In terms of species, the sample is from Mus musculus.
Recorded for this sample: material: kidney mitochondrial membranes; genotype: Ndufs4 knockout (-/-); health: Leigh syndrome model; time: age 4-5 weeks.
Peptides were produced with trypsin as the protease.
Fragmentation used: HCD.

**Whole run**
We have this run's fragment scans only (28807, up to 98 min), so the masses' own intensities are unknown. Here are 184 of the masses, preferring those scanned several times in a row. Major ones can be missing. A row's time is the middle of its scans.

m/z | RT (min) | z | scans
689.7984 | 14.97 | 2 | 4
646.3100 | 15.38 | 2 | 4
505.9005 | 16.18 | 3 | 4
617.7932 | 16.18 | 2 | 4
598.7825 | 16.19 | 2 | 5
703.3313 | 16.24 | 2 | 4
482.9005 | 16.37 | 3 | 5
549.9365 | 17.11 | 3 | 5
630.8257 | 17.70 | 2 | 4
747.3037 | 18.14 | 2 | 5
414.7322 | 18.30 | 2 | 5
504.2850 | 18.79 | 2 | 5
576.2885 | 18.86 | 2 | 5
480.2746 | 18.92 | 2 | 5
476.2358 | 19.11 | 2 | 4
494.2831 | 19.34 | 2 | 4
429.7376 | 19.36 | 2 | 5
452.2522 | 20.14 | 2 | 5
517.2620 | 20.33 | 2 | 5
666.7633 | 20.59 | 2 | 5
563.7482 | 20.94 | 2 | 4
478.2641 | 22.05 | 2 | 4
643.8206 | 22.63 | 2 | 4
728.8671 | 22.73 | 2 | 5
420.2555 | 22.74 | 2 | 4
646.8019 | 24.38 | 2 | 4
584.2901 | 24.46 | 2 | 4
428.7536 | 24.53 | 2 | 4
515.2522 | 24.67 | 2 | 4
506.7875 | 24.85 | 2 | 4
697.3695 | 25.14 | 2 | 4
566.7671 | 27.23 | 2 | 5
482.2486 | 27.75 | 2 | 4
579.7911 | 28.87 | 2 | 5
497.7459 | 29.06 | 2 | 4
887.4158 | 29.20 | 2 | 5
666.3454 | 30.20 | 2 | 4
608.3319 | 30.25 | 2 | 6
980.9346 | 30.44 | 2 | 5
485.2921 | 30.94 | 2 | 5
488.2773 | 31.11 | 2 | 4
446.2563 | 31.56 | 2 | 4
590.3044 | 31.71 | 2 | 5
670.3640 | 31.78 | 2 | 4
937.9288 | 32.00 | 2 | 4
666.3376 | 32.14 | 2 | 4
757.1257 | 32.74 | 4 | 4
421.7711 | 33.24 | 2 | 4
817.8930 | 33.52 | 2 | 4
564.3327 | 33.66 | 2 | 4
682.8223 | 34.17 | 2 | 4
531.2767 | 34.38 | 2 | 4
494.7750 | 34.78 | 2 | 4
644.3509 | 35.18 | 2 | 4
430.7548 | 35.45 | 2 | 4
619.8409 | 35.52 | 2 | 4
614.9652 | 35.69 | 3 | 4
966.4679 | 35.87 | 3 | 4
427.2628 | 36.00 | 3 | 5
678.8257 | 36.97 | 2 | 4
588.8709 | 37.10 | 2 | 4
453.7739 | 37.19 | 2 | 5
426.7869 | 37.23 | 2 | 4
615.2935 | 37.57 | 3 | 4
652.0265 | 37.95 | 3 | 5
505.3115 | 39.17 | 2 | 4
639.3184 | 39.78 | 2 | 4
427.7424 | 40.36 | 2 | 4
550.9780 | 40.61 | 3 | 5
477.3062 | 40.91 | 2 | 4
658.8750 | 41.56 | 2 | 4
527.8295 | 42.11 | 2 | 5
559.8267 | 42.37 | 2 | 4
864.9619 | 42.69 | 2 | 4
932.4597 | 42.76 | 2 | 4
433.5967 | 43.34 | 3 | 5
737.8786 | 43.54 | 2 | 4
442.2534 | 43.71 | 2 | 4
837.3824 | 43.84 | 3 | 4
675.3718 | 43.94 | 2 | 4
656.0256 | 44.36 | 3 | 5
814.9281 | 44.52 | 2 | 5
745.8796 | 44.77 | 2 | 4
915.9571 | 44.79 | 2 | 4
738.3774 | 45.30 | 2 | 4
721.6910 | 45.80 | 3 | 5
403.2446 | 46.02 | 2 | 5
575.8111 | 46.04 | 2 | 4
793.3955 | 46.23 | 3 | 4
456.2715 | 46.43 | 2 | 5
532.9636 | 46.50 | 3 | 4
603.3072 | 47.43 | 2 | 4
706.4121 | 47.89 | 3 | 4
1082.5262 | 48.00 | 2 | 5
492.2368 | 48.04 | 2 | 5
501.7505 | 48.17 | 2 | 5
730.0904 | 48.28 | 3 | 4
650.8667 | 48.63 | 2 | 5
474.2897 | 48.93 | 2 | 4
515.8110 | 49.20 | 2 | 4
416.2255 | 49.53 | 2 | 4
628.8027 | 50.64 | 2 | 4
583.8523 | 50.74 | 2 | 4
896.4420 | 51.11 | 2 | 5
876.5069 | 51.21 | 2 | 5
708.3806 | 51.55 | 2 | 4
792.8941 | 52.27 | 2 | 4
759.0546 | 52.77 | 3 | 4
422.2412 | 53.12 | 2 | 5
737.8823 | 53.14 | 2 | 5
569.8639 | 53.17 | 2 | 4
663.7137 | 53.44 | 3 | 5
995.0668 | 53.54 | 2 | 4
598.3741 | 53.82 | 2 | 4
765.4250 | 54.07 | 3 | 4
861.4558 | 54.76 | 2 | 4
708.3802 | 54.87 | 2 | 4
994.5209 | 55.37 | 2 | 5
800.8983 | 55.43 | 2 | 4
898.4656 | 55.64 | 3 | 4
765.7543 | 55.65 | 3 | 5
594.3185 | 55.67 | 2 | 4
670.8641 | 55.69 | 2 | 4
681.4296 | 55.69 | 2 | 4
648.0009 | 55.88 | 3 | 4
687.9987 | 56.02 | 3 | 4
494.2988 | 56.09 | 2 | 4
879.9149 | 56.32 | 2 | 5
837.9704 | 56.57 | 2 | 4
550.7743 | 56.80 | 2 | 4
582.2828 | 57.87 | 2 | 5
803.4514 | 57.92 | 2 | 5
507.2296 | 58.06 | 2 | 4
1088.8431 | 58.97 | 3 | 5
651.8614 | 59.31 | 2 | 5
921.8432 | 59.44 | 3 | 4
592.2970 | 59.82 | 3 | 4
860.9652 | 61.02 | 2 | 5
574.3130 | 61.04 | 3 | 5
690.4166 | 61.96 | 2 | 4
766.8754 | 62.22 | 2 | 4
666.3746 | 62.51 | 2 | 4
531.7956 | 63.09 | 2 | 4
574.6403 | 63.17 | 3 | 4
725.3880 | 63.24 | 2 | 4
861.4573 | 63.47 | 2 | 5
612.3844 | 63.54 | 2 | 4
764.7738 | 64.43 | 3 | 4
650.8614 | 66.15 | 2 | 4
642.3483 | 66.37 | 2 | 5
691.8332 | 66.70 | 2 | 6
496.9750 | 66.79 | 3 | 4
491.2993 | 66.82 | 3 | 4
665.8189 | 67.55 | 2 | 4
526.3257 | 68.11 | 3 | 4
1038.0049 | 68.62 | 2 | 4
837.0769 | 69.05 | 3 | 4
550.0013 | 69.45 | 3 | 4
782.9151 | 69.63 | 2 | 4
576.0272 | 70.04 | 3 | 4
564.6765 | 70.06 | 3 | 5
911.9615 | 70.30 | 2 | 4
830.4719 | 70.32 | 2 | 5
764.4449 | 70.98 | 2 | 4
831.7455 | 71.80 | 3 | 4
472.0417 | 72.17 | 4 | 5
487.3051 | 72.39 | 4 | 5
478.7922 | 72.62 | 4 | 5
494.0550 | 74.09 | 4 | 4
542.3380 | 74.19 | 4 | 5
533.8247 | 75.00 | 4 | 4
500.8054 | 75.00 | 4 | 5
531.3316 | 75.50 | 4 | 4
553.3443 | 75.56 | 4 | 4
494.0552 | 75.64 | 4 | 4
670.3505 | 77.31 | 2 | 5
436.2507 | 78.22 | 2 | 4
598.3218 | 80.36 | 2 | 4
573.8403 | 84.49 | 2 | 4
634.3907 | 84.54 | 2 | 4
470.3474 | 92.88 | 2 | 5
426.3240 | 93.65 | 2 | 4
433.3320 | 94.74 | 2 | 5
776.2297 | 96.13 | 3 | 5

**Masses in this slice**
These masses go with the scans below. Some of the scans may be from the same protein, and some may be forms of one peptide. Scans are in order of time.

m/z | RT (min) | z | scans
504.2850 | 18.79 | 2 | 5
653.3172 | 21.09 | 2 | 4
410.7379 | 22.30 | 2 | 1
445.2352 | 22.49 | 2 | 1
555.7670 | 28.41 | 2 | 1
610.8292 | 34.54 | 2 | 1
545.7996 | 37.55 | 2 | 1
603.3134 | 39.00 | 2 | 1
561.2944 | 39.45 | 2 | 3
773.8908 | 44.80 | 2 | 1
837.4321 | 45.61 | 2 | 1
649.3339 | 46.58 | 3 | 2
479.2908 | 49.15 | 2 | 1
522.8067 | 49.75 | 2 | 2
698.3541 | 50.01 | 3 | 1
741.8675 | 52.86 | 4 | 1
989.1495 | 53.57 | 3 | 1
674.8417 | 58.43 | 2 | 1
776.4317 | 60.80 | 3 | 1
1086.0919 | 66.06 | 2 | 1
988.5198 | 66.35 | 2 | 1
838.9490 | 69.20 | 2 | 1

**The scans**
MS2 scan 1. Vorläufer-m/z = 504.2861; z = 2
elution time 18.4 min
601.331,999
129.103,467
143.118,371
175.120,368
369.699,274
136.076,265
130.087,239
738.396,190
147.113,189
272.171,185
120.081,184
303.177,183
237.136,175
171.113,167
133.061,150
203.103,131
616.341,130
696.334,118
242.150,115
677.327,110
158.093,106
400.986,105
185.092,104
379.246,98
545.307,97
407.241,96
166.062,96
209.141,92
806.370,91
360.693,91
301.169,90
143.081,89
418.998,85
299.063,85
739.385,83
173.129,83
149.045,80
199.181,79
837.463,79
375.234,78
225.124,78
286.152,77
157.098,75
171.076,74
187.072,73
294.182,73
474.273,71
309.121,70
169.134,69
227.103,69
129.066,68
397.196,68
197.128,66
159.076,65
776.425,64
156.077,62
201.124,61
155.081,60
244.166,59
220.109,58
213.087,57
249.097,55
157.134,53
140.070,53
Proposed peptide: GIVHPELSR, confident, 98%
Source protein: Very long-chain specific acyl-CoA dehydrogenase, mitochondrial (Acadvl, P50544)
Assignments: 143.118 a2, 158.093 y1-NH3, 171.113 b2, 175.120 y1, 301.169 y5(2+), 360.693 y6-H2O(2+), 369.699 y6(2+), 375.234 y3, 379.246 a4, 407.241 b4, 601.331 y5, 738.396 y6, 837.463 y7

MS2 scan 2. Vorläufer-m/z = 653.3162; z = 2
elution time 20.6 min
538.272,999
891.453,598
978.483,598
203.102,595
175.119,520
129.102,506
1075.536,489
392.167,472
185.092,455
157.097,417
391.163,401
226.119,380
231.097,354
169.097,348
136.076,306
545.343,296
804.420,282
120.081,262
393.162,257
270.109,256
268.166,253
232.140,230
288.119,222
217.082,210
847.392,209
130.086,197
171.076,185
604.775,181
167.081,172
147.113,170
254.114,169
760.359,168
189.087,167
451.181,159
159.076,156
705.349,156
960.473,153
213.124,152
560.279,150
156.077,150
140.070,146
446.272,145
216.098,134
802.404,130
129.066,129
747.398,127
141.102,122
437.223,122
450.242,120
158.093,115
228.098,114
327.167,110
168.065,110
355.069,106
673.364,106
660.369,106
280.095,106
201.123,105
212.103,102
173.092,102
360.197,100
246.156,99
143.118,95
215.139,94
Proposed peptide: TEPSSGSDVASIR, confident, 99%
Source protein: Very long-chain specific acyl-CoA dehydrogenase, mitochondrial (Acadvl, P50544)
Assignments: 158.093 y1-NH3, 175.119 y1, 203.102 a2, 231.097 b2, 437.223 y9-H2O(2+), 446.272 y4, 538.272 y11(2+), 545.343 y5, 660.369 y6, 747.398 y7, 804.420 y8, 891.453 y9, 960.473 y10-H2O, 978.483 y10, 1075.536 y11

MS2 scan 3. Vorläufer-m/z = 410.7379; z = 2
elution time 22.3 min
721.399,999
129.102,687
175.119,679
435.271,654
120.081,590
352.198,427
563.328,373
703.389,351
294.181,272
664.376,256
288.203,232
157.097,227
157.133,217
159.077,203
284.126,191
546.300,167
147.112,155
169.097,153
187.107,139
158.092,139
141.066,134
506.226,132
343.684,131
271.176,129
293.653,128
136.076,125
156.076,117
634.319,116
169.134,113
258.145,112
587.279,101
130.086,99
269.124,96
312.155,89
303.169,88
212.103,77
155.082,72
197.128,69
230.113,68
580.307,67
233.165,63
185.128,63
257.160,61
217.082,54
Proposed peptide: VGTQFIR, confident, 99%
Source protein: Broad substrate specificity ATP-binding cassette transporter ABCG2 (Abcg2, Q7TMS5)
Assignments: 120.081 immonium F, 129.102 a2, 141.066 internal-GT-H2O, 157.097 b2, 158.092 y1-NH3, 159.077 internal-GT, 175.119 y1, 212.103 internal-TQ-H2O, 230.113 internal-TQ, 258.145 b3, 271.176 y2-NH3, 288.203 y2, 352.198 y6-H2O(2+), 435.271 y3, 546.300 y4-NH3, 563.328 y4, 664.376 y5, 703.389 y6-H2O, 721.399 y6

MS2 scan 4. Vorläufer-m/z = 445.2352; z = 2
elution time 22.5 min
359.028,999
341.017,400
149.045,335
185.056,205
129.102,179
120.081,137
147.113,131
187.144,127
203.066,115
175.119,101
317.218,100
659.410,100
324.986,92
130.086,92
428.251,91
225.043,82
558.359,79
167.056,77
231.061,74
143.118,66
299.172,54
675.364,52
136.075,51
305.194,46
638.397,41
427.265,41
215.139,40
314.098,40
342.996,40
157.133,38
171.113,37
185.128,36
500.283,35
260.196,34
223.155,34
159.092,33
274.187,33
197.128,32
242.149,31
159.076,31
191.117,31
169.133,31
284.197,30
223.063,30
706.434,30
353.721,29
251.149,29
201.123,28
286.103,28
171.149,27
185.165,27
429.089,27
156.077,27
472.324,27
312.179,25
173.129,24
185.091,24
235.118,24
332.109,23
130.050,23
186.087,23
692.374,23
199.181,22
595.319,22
Proposed peptide: DDTLQGLK, confident, 98%
Source protein: Very long-chain specific acyl-CoA dehydrogenase, mitochondrial (Acadvl, P50544)
Assignments: 129.102 y1-H2O, 130.086 y1-NH3, 147.113 y1, 203.066 a2, 231.061 b2, 260.196 y2, 314.098 b3-H2O, 317.218 y3, 332.109 b3, 427.265 y4-H2O, 428.251 y4-NH3, 558.359 y5, 659.410 y6

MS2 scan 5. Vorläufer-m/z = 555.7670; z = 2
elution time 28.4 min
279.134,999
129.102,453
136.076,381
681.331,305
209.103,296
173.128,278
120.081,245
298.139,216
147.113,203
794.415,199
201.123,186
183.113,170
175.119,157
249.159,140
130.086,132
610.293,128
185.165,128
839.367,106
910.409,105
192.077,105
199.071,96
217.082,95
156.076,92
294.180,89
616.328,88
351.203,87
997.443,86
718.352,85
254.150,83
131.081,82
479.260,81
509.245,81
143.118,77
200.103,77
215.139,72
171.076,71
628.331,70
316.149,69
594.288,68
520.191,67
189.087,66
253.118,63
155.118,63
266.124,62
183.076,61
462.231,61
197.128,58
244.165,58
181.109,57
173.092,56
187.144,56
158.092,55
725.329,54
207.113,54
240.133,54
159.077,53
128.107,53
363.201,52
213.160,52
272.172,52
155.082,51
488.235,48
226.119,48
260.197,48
Proposed peptide: LSANMDQGFK, confident, 99%
Source protein: Very long-chain specific acyl-CoA dehydrogenase, mitochondrial (Acadvl, P50544)
Assignments: 120.081 immonium F, 129.102 y1-H2O, 130.086 y1-NH3, 147.113 y1, 173.128 a2, 183.113 b2-H2O, 201.123 b2, 244.165 a3, 254.150 b3-H2O, 294.180 y2, 351.203 y3, 462.231 y4-NH3, 479.260 y4, 594.288 y5, 725.329 y6, 839.367 y7, 910.409 y8, 997.443 y9

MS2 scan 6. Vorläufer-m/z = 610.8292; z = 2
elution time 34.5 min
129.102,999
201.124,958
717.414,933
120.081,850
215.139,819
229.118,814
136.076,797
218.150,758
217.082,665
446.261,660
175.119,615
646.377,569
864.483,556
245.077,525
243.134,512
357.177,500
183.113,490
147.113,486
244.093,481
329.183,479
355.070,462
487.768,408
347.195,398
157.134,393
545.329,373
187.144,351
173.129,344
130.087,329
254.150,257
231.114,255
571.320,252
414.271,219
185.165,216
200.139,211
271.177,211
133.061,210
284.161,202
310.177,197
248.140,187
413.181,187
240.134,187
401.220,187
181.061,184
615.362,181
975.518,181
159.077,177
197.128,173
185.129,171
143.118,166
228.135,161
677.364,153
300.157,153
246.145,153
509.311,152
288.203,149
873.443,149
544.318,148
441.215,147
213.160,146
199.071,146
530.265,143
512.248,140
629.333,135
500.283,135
Proposed peptide: LDQFATVVEAK, confident, 99%
Source protein: Very long-chain specific acyl-CoA dehydrogenase, mitochondrial (Acadvl, P50544)
Assignments: 120.081 immonium F, 129.102 y1-H2O, 130.087 y1-NH3, 147.113 y1, 200.139 y2-H2O, 201.124 a2, 218.150 y2, 229.118 b2, 244.093 internal-DQ, 300.157 internal-VEA, 329.183 a3, 347.195 y3, 357.177 b3, 446.261 y4, 487.768 y9-H2O(2+), 545.329 y5, 646.377 y6, 717.414 y7, 864.483 y8, 975.518 y9-NH3

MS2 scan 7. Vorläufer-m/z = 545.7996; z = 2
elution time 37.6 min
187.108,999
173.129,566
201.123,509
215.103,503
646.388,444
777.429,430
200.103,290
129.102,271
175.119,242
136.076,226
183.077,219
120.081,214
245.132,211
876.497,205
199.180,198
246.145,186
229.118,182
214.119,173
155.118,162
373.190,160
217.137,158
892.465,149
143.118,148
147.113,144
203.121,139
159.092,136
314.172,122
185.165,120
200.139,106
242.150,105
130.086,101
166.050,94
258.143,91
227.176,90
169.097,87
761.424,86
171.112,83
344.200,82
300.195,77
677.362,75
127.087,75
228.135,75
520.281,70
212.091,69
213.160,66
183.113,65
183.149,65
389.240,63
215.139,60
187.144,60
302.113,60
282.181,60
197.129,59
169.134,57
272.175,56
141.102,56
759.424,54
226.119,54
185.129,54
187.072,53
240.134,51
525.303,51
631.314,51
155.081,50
Proposed peptide: DVVMGTLTVR, likely, 70%
Source protein: Broad substrate specificity ATP-binding cassette transporter ABCG2 (Abcg2, Q7TMS5), if the peptide is right
Assignments: 175.119 y1, 187.108 a2, 215.103 b2, 314.172 b3, 646.388 y6, 759.424 y7-H2O, 777.429 y7, 876.497 y8

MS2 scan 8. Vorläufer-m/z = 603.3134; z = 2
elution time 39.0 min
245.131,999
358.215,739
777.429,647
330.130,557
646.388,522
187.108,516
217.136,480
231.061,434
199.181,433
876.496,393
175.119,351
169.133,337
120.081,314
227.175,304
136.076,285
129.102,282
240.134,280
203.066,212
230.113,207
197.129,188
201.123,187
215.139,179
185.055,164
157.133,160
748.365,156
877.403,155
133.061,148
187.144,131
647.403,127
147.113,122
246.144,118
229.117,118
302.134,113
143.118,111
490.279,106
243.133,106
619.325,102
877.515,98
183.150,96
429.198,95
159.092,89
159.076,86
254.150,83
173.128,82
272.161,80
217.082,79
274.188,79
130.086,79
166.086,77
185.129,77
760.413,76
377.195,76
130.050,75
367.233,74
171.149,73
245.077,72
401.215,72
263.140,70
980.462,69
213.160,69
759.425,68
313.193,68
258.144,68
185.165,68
Proposed peptide: DDVVMGTLTVR, confident, 99%
Source protein: Broad substrate specificity ATP-binding cassette transporter ABCG2 (Abcg2, Q7TMS5)
Assignments: 175.119 y1, 203.066 a2, 231.061 b2, 254.150 internal-GTL-H2O, 272.161 internal-GTL, 274.188 y2, 302.134 a3, 330.130 b3, 429.198 b4, 646.388 y6, 759.425 y7-H2O, 777.429 y7, 876.496 y8

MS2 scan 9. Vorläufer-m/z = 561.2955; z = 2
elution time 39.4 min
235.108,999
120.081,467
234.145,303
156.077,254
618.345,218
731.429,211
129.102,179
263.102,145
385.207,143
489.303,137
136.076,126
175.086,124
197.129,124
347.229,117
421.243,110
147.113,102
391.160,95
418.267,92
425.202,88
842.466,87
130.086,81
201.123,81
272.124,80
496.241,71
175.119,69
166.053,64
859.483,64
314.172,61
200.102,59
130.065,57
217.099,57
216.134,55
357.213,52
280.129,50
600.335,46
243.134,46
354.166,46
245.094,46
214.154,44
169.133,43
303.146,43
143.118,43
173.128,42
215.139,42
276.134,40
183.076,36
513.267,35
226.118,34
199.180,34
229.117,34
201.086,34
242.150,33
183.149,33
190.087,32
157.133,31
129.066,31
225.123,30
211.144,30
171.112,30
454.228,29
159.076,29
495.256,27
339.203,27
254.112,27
Proposed peptide: DFQIEAAISK, confident, 99%
Source protein: Very long-chain specific acyl-CoA dehydrogenase, mitochondrial (Acadvl, P50544)
Assignments: 120.081 immonium F, 129.102 y1-H2O, 130.086 y1-NH3, 147.113 y1, 173.128 internal-IS-CO, 183.076 internal-EA-H2O, 201.086 internal-EA, 201.123 internal-IS, 214.154 internal-QI-CO, 215.139 internal-IE-CO, 216.134 y2-H2O, 225.123 internal-IE-H2O, 234.145 y2, 235.108 a2, 242.150 internal-QI, 243.134 internal-IE, 245.094 b2-H2O, 254.112 internal-EAA-H2O, 263.102 b2, 272.124 internal-EAA, 276.134 internal-FQ, 314.172 internal-IEA, 347.229 y3, 357.213 y7-H2O(2+), 385.207 internal-IEAA, 391.160 b3, 418.267 y4, 421.243 y8-H2O(2+), 489.303 y5, 600.335 y6-H2O, 618.345 y6, 731.429 y7, 842.466 y8-NH3, 859.483 y8

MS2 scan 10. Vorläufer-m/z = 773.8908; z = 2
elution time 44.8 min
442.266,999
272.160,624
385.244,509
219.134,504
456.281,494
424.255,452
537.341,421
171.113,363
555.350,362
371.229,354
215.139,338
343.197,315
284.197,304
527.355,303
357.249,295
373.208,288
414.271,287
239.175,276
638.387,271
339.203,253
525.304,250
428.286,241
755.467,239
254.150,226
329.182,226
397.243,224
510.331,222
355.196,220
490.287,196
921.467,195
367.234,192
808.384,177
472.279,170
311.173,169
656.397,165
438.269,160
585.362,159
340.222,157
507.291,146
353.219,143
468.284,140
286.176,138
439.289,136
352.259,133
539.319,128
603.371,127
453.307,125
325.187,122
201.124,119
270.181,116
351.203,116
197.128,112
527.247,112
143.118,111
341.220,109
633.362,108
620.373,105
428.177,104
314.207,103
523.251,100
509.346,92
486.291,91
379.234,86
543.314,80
Proposed peptide: VPSENVLGEVGDGFK, probable, 90%
Source protein: Very long-chain specific acyl-CoA dehydrogenase, mitochondrial (Acadvl, P50544)
Assignments: 197.128 b2, 351.203 y3, 523.251 y5, 527.247 b5, 808.384 y8, 921.467 y9

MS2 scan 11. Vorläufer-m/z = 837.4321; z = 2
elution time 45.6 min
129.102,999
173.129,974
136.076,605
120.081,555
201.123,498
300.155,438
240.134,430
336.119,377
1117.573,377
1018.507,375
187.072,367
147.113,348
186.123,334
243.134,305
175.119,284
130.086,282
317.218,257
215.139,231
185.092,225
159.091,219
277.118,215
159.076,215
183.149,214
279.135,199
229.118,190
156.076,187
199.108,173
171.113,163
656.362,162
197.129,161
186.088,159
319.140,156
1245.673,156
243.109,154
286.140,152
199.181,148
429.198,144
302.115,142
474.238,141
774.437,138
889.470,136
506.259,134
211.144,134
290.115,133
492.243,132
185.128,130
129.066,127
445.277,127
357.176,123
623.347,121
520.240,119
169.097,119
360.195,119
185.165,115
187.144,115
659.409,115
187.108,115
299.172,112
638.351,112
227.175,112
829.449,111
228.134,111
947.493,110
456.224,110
Compared with scan 4, the neutral mass is about 784.39 Da heavier. Shared peaks include scan 4's y1, y3 and y6.
Proposed peptide: DALEKVEDDTLQGLK, confident, 99%
Source protein: Very long-chain specific acyl-CoA dehydrogenase, mitochondrial (Acadvl, P50544)
Assignments: 129.102 y1-H2O, 130.086 y1-NH3, 147.113 y1, 159.076 a2, 187.072 b2, 299.172 internal-LQG, 300.155 b3, 317.218 y3, 429.198 b4, 445.277 y4, 638.351 b6-H2O, 656.362 b6, 659.409 y6, 774.437 y7, 889.470 y8, 1018.507 y9, 1117.573 y10, 1245.673 y11

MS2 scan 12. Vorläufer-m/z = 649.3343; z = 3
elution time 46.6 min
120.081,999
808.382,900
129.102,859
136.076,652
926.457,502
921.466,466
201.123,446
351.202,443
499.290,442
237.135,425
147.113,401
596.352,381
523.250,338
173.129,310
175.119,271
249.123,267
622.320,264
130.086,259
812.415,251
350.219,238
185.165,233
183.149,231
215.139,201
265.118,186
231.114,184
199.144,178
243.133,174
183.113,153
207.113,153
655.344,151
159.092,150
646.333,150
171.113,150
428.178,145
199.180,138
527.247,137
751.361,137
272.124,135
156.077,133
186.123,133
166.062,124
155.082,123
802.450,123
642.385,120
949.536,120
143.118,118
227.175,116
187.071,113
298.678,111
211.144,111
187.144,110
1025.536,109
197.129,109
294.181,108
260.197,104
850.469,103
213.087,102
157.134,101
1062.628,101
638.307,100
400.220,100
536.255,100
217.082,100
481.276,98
Against scan 10, the neutral mass is about 399.21 Da heavier. Recurring here: that scan's y3, y5, y8 and y9. Moved by the same mass: scan 10's b5 to 926.457 (b9 here).
Proposed peptide: DGVKVPSENVLGEVGDGFK, confident, 99%
Source protein: Very long-chain specific acyl-CoA dehydrogenase, mitochondrial (Acadvl, P50544)
Assignments: 120.081 immonium F, 129.102 y1-H2O, 130.086 y1-NH3, 143.118 internal-LG-CO, 147.113 y1, 171.113 internal-LG, 187.071 internal-GE, 197.129 internal-VP, 217.082 internal-SE, 272.124 b3, 294.181 y2, 298.678 b6(2+), 351.202 y3, 400.220 b4, 428.178 internal-PSEN, 481.276 b5-H2O, 499.290 b5, 523.250 y5, 527.247 internal-PSENV, 622.320 y6, 751.361 y7, 808.382 y8, 812.415 b8, 921.466 y9, 926.457 b9, 1025.536 b10

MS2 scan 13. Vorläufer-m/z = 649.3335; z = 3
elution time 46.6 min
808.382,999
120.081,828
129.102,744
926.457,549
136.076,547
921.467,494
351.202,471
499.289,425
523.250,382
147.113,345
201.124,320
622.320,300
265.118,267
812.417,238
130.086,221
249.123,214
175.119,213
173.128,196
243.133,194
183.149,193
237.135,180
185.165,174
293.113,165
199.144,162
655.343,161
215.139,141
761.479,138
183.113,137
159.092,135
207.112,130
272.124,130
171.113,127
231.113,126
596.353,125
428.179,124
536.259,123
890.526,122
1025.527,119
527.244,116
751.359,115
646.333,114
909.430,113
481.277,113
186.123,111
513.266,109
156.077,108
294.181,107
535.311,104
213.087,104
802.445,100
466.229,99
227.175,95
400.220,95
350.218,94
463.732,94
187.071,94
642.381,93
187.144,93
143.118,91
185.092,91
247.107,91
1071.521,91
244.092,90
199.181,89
Same precursor as scan 12 and at about the same time. The peaks in common include scan 12's y1, y2, y3, y5, y6, y7, y8 and y9.
Proposed peptide: DGVKVPSENVLGEVGDGFK, confident, 99%
Source protein: Very long-chain specific acyl-CoA dehydrogenase, mitochondrial (Acadvl, P50544)
Assignments: 120.081 immonium F, 129.102 y1-H2O, 130.086 y1-NH3, 143.118 internal-LG-CO, 147.113 y1, 171.113 internal-LG, 185.092 internal-PS, 187.071 internal-GE, 244.092 internal-EN, 272.124 b3, 294.181 y2, 351.202 y3, 400.220 b4, 428.179 internal-PSEN, 463.732 b9(2+), 466.229 y4, 481.277 b5-H2O, 499.289 b5, 513.266 b10(2+), 523.250 y5, 527.244 internal-PSENV, 622.320 y6, 751.359 y7, 808.382 y8, 812.417 b8, 909.430 b9-NH3, 921.467 y9, 926.457 b9, 1025.527 b10

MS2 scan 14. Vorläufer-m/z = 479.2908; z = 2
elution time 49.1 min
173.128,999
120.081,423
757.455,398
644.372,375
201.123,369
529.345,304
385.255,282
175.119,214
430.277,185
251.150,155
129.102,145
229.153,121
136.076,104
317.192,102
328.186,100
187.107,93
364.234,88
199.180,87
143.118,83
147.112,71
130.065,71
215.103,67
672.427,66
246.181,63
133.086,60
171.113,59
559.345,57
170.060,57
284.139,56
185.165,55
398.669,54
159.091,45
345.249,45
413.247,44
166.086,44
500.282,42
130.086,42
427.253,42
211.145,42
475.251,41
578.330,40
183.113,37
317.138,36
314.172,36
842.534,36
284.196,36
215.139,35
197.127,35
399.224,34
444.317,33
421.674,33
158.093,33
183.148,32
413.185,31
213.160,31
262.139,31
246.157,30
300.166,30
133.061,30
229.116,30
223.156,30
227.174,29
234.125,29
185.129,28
Proposed peptide: SLLDVLAAR, confident, 99%
Source protein: Broad substrate specificity ATP-binding cassette transporter ABCG2 (Abcg2, Q7TMS5)
Assignments: 158.093 y1-NH3, 173.128 a2, 175.119 y1, 183.113 b2-H2O, 185.129 internal-LA, 185.165 internal-VL-CO, 187.107 internal-DV-CO, 199.180 internal-LL-CO, 201.123 b2, 213.160 internal-VL, 215.103 internal-DV, 227.174 internal-LL, 229.116 internal-LD, 246.157 y2, 284.196 internal-VLA, 300.166 y3-NH3, 317.192 y3, 328.186 internal-LDV, 399.224 internal-DVLA, 413.247 y4-NH3, 430.277 y4, 529.345 y5, 644.372 y6, 757.455 y7

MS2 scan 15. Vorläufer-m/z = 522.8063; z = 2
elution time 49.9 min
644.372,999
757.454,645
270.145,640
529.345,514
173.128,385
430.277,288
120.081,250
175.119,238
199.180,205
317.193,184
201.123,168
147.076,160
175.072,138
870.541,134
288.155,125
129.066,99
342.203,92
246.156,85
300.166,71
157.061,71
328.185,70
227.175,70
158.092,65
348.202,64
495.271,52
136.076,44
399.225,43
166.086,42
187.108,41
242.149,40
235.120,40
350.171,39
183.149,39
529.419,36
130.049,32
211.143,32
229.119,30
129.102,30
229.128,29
Compared with scan 14, this peptide measures about 87.03 Da heavier. Recurring here: scan 14's y1, y2, y3, y4, y5, y6 and y7. Shifted by that mass: that scan's b2 to 288.155 (b3 here).
Proposed peptide: SSLLDVLAAR, confident, 99%
Source protein: Broad substrate specificity ATP-binding cassette transporter ABCG2 (Abcg2, Q7TMS5)
Assignments: 147.076 a2, 157.061 b2-H2O, 158.092 y1-NH3, 173.128 internal-SL-CO, 175.072 b2, 175.119 y1, 199.180 internal-LL-CO, 201.123 internal-SL, 227.175 internal-LL, 229.119 internal-LD, 229.128 y2-NH3, 246.156 y2, 270.145 b3-H2O, 288.155 b3, 300.166 y3-NH3, 317.193 y3, 328.185 internal-LDV, 342.203 internal-LLD, 399.225 internal-DVLA, 430.277 y4, 529.345 y5, 644.372 y6, 757.454 y7, 870.541 y8

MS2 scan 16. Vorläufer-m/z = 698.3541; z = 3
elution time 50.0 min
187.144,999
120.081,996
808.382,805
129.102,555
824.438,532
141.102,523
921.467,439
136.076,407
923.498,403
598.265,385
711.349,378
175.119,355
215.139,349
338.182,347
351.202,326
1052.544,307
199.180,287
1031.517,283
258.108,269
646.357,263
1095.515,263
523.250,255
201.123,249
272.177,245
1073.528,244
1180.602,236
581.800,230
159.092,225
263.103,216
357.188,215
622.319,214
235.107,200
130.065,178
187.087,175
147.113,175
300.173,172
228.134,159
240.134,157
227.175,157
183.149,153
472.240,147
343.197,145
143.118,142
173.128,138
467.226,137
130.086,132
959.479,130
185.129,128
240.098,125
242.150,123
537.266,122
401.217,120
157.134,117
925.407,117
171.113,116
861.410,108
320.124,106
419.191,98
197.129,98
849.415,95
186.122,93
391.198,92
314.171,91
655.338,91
Compared with scan 12, the neutral mass is about 147.06 Da heavier. Recurring here: that scan's y1, y3, y5, y6, y8 and y9. Shifted by that mass: scan 12's b3 to 419.191 (b4 here), b5 to 646.357 (b6 here), b8 to 959.479 (b9 here), b9 to 1073.528 (b10 here).
Proposed peptide: FDGVKVPSENVLGEVGDGFK, confident, 99%
Source protein: Very long-chain specific acyl-CoA dehydrogenase, mitochondrial (Acadvl, P50544)
Assignments: 120.081 immonium F, 129.102 y1-H2O, 130.086 y1-NH3, 147.113 y1, 235.107 a2, 263.103 b2, 320.124 b3, 351.202 y3, 391.198 a4, 419.191 b4, 523.250 y5, 537.266 b10(2+), 622.319 y6, 646.357 b6, 808.382 y8, 921.467 y9, 959.479 b9, 1073.528 b10

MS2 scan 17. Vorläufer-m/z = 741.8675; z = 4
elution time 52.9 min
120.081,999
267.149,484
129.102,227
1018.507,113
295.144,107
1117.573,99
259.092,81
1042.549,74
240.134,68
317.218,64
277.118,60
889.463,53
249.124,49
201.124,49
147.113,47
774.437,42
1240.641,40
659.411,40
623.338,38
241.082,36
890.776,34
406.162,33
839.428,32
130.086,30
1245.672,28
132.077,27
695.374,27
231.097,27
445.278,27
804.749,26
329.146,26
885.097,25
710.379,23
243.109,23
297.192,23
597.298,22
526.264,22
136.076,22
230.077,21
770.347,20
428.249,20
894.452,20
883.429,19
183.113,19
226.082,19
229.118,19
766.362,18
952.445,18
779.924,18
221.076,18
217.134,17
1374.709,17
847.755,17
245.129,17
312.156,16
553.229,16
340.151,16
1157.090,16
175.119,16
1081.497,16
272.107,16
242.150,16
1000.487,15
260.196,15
Compared with scan 11, the neutral mass is about 1290.59 Da heavier. The peaks in common include that scan's y3, y4, y6, y7, y8, y9, y10 and y11.
Proposed peptide: FFEEVNDPAKNDALEKVEDDTLQGLK, confident, 99%
Source protein: Very long-chain specific acyl-CoA dehydrogenase, mitochondrial (Acadvl, P50544)
Assignments: 120.081 immonium F, 129.102 y1-H2O, 130.086 y1-NH3, 147.113 y1, 201.124 internal-EV-CO, 229.118 internal-EV, 230.077 internal-ND, 231.097 internal-EE-CO, 241.082 internal-EE-H2O, 242.150 internal-LQ, 249.124 internal-FE-CO, 259.092 internal-EE, 260.196 y2, 267.149 a2, 277.118 internal-FE, 295.144 b2, 297.192 internal-PAK, 317.218 y3, 329.146 internal-VND, 406.162 internal-FEE, 428.249 y4-NH3, 445.278 y4, 526.264 internal-PAKND, 553.229 b4, 597.298 internal-PAKNDA, 623.338 y11(2+), 659.411 y6, 695.374 y19(3+), 774.437 y7, 779.924 y14(2+), 804.749 y22(3+), 847.755 y23(3+), 889.463 y8, 890.776 y24(3+), 894.452 y16(2+), 1000.487 y9-H2O, 1018.507 y9, 1042.549 y19(2+), 1117.573 y10, 1157.090 y21(2+), 1245.672 y11, 1374.709 y12

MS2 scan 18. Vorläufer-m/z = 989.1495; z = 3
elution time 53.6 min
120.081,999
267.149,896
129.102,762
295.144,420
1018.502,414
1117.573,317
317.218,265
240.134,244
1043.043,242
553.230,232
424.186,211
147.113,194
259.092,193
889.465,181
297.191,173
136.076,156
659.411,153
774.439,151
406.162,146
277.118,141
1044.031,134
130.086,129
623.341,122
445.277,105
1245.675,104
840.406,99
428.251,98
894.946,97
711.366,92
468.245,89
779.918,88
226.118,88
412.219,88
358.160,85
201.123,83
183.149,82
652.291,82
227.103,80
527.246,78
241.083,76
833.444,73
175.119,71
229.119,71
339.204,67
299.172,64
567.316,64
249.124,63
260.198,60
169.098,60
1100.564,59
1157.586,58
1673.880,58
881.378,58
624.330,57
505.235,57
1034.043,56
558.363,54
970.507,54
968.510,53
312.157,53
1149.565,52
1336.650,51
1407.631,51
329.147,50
Compared with scan 17, the neutral mass is about 0.99 Da heavier. The peaks in common include scan 17's y6, y7, y8, y9, y10, y11, y11(2+) and y14(2+). Moved by the same mass, divided by the ion's charge: that scan's y16(2+) to 894.946, y19(2+) to 1043.043, y21(2+) to 1157.586.
Proposed peptide: FFEEVNDPAKN(+0.98)DALEKVEDDTLQGLK, probable, 95%
Source protein: Very long-chain specific acyl-CoA dehydrogenase, mitochondrial (Acadvl, P50544)
Assignments: 120.081 immonium F, 129.102 y1-H2O, 130.086 y1-NH3, 147.113 y1, 169.098 internal-PA, 201.123 internal-EV-CO, 229.119 internal-EV, 241.083 internal-EE-H2O, 249.124 internal-FE-CO, 259.092 internal-EE, 260.198 y2, 267.149 a2, 277.118 internal-FE, 295.144 b2, 297.191 internal-PAK, 299.172 internal-LQG, 317.218 y3, 329.147 internal-VND, 358.160 internal-EEV, 406.162 internal-FEE, 412.219 internal-DPAK, 424.186 b3, 428.251 y4-NH3, 445.277 y4, 505.235 internal-FEEV, 527.246 internal-PAKN(+0.98)D, 553.230 b4, 558.363 y5, 623.341 y11(2+), 652.291 b5, 659.411 y6, 774.439 y7, 779.918 y14(2+), 881.378 b7, 889.465 y8, 894.946 y16(2+), 1018.502 y9, 1034.043 y19-H2O(2+), 1043.043 y19(2+), 1100.564 y20(2+), 1117.573 y10, 1157.586 y21(2+), 1245.675 y11, 1407.631 b12, 1673.880 y15

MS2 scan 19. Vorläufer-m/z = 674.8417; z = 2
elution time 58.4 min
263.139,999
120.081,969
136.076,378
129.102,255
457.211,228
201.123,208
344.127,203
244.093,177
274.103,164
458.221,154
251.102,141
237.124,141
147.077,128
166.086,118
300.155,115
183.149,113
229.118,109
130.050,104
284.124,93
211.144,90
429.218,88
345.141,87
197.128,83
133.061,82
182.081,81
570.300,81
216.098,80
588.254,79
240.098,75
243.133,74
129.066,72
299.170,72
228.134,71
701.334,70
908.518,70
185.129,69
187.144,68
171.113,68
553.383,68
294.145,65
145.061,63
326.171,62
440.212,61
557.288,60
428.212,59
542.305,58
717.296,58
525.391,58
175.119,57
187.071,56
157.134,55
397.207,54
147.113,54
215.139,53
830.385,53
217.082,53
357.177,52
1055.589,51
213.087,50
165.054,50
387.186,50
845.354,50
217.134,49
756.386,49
Proposed peptide: SGELAVQALDQFA, probable, 90%
Source protein: Very long-chain specific acyl-CoA dehydrogenase, mitochondrial (Acadvl, P50544)
Assignments: 120.081 immonium F, 145.061 b2, 237.124 y2, 274.103 b3, 299.170 internal-AVQ, 300.155 internal-GEL, 357.177 internal-LDQ, 387.186 b4, 428.212 internal-QALD, 440.212 b5-H2O, 458.221 b5, 557.288 b6, 756.386 b8

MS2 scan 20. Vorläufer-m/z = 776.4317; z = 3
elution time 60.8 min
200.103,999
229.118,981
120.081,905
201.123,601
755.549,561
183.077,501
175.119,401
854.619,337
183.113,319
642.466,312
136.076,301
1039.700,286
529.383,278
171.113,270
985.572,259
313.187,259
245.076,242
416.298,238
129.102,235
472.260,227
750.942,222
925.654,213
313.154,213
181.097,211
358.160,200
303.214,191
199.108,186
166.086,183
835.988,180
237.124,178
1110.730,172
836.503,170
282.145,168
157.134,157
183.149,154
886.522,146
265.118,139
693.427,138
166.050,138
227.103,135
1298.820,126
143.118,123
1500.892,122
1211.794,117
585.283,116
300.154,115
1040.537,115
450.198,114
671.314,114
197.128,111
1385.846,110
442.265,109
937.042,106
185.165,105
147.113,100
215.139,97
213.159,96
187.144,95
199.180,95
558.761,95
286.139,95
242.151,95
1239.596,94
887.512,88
Proposed peptide: LDEPTTGLDSSTANAVLLLLKR, confident, 99%
Source protein: Broad substrate specificity ATP-binding cassette transporter ABCG2 (Abcg2, Q7TMS5)
Assignments: 143.118 internal-GL-CO, 171.113 internal-GL, 175.119 y1, 181.097 internal-PT-H2O, 185.165 internal-VL-CO, 199.108 internal-PT, 201.123 a2, 213.159 internal-VL, 227.103 internal-EP, 229.118 b2, 245.076 internal-DE, 282.145 internal-PTT-H2O, 286.139 internal-GLD, 300.154 internal-PTT, 303.214 y2, 358.160 b3, 416.298 y3, 529.383 y4, 642.466 y5, 693.427 y13(2+), 750.942 y14(2+), 755.549 y6, 835.988 y16(2+), 854.619 y7, 886.522 y17(2+), 925.654 y8, 937.042 y18(2+), 985.572 y19(2+), 1039.700 y9, 1110.730 y10, 1211.794 y11, 1298.820 y12, 1385.846 y13

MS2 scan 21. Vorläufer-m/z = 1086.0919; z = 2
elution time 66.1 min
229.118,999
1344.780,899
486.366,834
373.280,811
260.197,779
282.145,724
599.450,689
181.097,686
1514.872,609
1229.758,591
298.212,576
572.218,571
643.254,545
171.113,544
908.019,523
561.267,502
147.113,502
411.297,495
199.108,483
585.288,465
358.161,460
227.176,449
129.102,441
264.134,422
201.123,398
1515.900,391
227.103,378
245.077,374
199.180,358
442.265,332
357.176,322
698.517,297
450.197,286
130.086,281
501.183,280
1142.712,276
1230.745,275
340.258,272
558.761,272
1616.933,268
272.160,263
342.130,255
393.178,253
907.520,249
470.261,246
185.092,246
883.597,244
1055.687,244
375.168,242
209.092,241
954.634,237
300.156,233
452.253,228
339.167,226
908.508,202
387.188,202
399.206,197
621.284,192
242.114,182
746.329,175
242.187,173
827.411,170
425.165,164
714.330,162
Against scan 20, this peptide measures about 156.10 Da lighter. The peaks in common include that scan's b2 and b3. Shifted by that mass: scan 20's y2 to 147.113 (y1 here), y3 to 260.197 (y2 here), y4 to 373.280 (y3 here), y5 to 486.366 (y4 here), y6 to 599.450 (y5 here).
Proposed peptide: LDEPTTGLDSSTANAVLLLLK, confident, 99%
Source protein: Broad substrate specificity ATP-binding cassette transporter ABCG2 (Abcg2, Q7TMS5)
Assignments: 129.102 y1-H2O, 130.086 y1-NH3, 147.113 y1, 201.123 a2, 229.118 b2, 242.187 y2-H2O, 260.197 y2, 272.160 internal-TGL, 282.145 internal-PTT-H2O, 300.156 internal-PTT, 340.258 internal-LLL, 342.130 internal-DEP, 357.176 internal-PTTG, 358.161 b3, 373.280 y3, 387.188 internal-TGLD, 470.261 internal-PTTGL, 486.366 y4, 585.288 internal-PTTGLD, 599.450 y5, 698.517 y6, 714.330 b7, 827.411 b8, 883.597 y8, 907.520 y18(2+), 908.019 y18(2+)+i, 954.634 y9, 1055.687 y10, 1142.712 y11, 1344.780 y13, 1514.872 y15

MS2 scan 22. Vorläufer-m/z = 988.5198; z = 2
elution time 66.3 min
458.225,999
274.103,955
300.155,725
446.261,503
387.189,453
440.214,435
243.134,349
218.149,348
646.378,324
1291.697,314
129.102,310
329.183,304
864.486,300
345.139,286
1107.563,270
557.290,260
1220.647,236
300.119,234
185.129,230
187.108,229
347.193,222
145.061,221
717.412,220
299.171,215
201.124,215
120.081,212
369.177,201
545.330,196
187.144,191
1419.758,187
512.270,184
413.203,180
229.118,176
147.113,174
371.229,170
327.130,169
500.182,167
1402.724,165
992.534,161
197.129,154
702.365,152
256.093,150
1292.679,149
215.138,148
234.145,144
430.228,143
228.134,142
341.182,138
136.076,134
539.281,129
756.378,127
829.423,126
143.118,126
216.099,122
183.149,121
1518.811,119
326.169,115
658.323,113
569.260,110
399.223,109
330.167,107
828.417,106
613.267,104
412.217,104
Compared with scan 19, the neutral mass is about 627.36 Da heavier. Recurring here: scan 19's b2, b3, b4, b5, b6 and b8. Moved by the same mass: scan 19's y2 to 864.486 (y8 here).
Proposed peptide: SGELAVQALDQFATVVEAK, confident, 99%
Source protein: Very long-chain specific acyl-CoA dehydrogenase, mitochondrial (Acadvl, P50544)
Assignments: 120.081 immonium F, 129.102 y1-H2O, 145.061 b2, 147.113 y1, 185.129 internal-LA, 201.124 y2-NH3, 215.138 internal-EL-CO, 218.149 y2, 228.134 internal-VQ, 229.118 internal-LD, 243.134 internal-EL, 256.093 b3-H2O, 274.103 b3, 299.171 internal-AVQ, 300.155 internal-GEL, 329.183 y3-H2O, 330.167 y3-NH3, 347.193 y3, 369.177 b4-H2O, 371.229 internal-ATVV, 387.189 b4, 399.223 internal-VVEA, 430.228 a5, 440.214 b5-H2O, 446.261 y4, 458.225 b5, 539.281 b6-H2O, 545.330 y5, 557.290 b6, 646.378 y6, 717.412 y7, 756.378 b8, 864.486 y8, 992.534 y9, 1107.563 y10, 1220.647 y11, 1291.697 y12, 1402.724 y13-NH3, 1419.758 y13, 1518.811 y14

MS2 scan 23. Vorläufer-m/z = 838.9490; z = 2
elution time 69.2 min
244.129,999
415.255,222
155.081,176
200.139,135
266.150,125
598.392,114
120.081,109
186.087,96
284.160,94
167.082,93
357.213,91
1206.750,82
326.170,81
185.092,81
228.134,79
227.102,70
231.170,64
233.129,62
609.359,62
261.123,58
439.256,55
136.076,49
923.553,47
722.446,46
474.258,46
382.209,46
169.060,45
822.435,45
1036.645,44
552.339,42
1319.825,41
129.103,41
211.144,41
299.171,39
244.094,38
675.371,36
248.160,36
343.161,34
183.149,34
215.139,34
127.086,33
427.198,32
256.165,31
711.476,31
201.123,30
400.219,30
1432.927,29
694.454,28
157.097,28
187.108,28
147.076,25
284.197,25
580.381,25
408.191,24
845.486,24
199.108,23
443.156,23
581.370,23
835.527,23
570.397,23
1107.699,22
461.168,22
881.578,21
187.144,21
Proposed peptide: GQLTIDQVFPYPSVL, confident, 99%
Source protein: Very long-chain specific acyl-CoA dehydrogenase, mitochondrial (Acadvl, P50544)
Assignments: 120.081 immonium F, 136.076 immonium Y, 169.060 b2-NH3, 186.087 b2, 231.170 y2, 299.171 b3, 382.209 b4-H2O, 400.219 b4, 415.255 y4, 675.371 y6, 822.435 y7

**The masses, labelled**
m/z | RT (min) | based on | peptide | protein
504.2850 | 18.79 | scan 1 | GIVHPELSR | Acadvl
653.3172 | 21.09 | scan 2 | TEPSSGSDVASIR | Acadvl
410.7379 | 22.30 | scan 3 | VGTQFIR | Abcg2
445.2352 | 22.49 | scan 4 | DDTLQGLK | Acadvl
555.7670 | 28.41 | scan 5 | LSANMDQGFK | Acadvl
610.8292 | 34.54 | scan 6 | LDQFATVVEAK | Acadvl
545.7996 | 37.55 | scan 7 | DVVMGTLTVR (uncertain) | Abcg2, if the peptide is right
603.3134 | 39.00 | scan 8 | DDVVMGTLTVR | Abcg2
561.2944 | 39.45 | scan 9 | DFQIEAAISK | Acadvl
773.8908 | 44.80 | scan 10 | VPSENVLGEVGDGFK | Acadvl
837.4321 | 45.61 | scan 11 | DALEKVEDDTLQGLK | Acadvl
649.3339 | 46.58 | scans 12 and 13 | DGVKVPSENVLGEVGDGFK | Acadvl
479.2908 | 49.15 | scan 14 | SLLDVLAAR | Abcg2
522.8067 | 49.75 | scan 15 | SSLLDVLAAR | Abcg2
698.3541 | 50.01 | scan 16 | FDGVKVPSENVLGEVGDGFK | Acadvl
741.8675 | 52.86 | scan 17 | FFEEVNDPAKNDALEKVEDDTLQGLK | Acadvl
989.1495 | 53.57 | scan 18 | FFEEVNDPAKN(+0.98)DALEKVEDDTLQGLK | Acadvl
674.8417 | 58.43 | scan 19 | SGELAVQALDQFA | Acadvl
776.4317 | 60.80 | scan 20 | LDEPTTGLDSSTANAVLLLLKR | Abcg2
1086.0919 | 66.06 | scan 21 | LDEPTTGLDSSTANAVLLLLK | Abcg2
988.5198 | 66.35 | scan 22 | SGELAVQALDQFATVVEAK | Acadvl
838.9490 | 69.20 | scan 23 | GQLTIDQVFPYPSVL | Acadvl

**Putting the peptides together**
- Scans 1, 2, 4, 5, 6, 9, 10, 11, 12, 13, 16, 17, 18, 19, 22 and 23: 14 peptides of Very long-chain specific acyl-CoA dehydrogenase, mitochondrial (Acadvl, P50544). These scans cover residues 81-95, 113-138, 218-230, 313-332, 401-420 and 524-551 of its 656 residues.
- Scans 3, 8, 14, 15, 20 and 21: 6 peptides of Broad substrate specificity ATP-binding cassette transporter ABCG2 (Abcg2, Q7TMS5). These scans cover residues 86-95, 126-136, 177-183 and 208-229 of its 657 residues. Scan 7 may belong here too.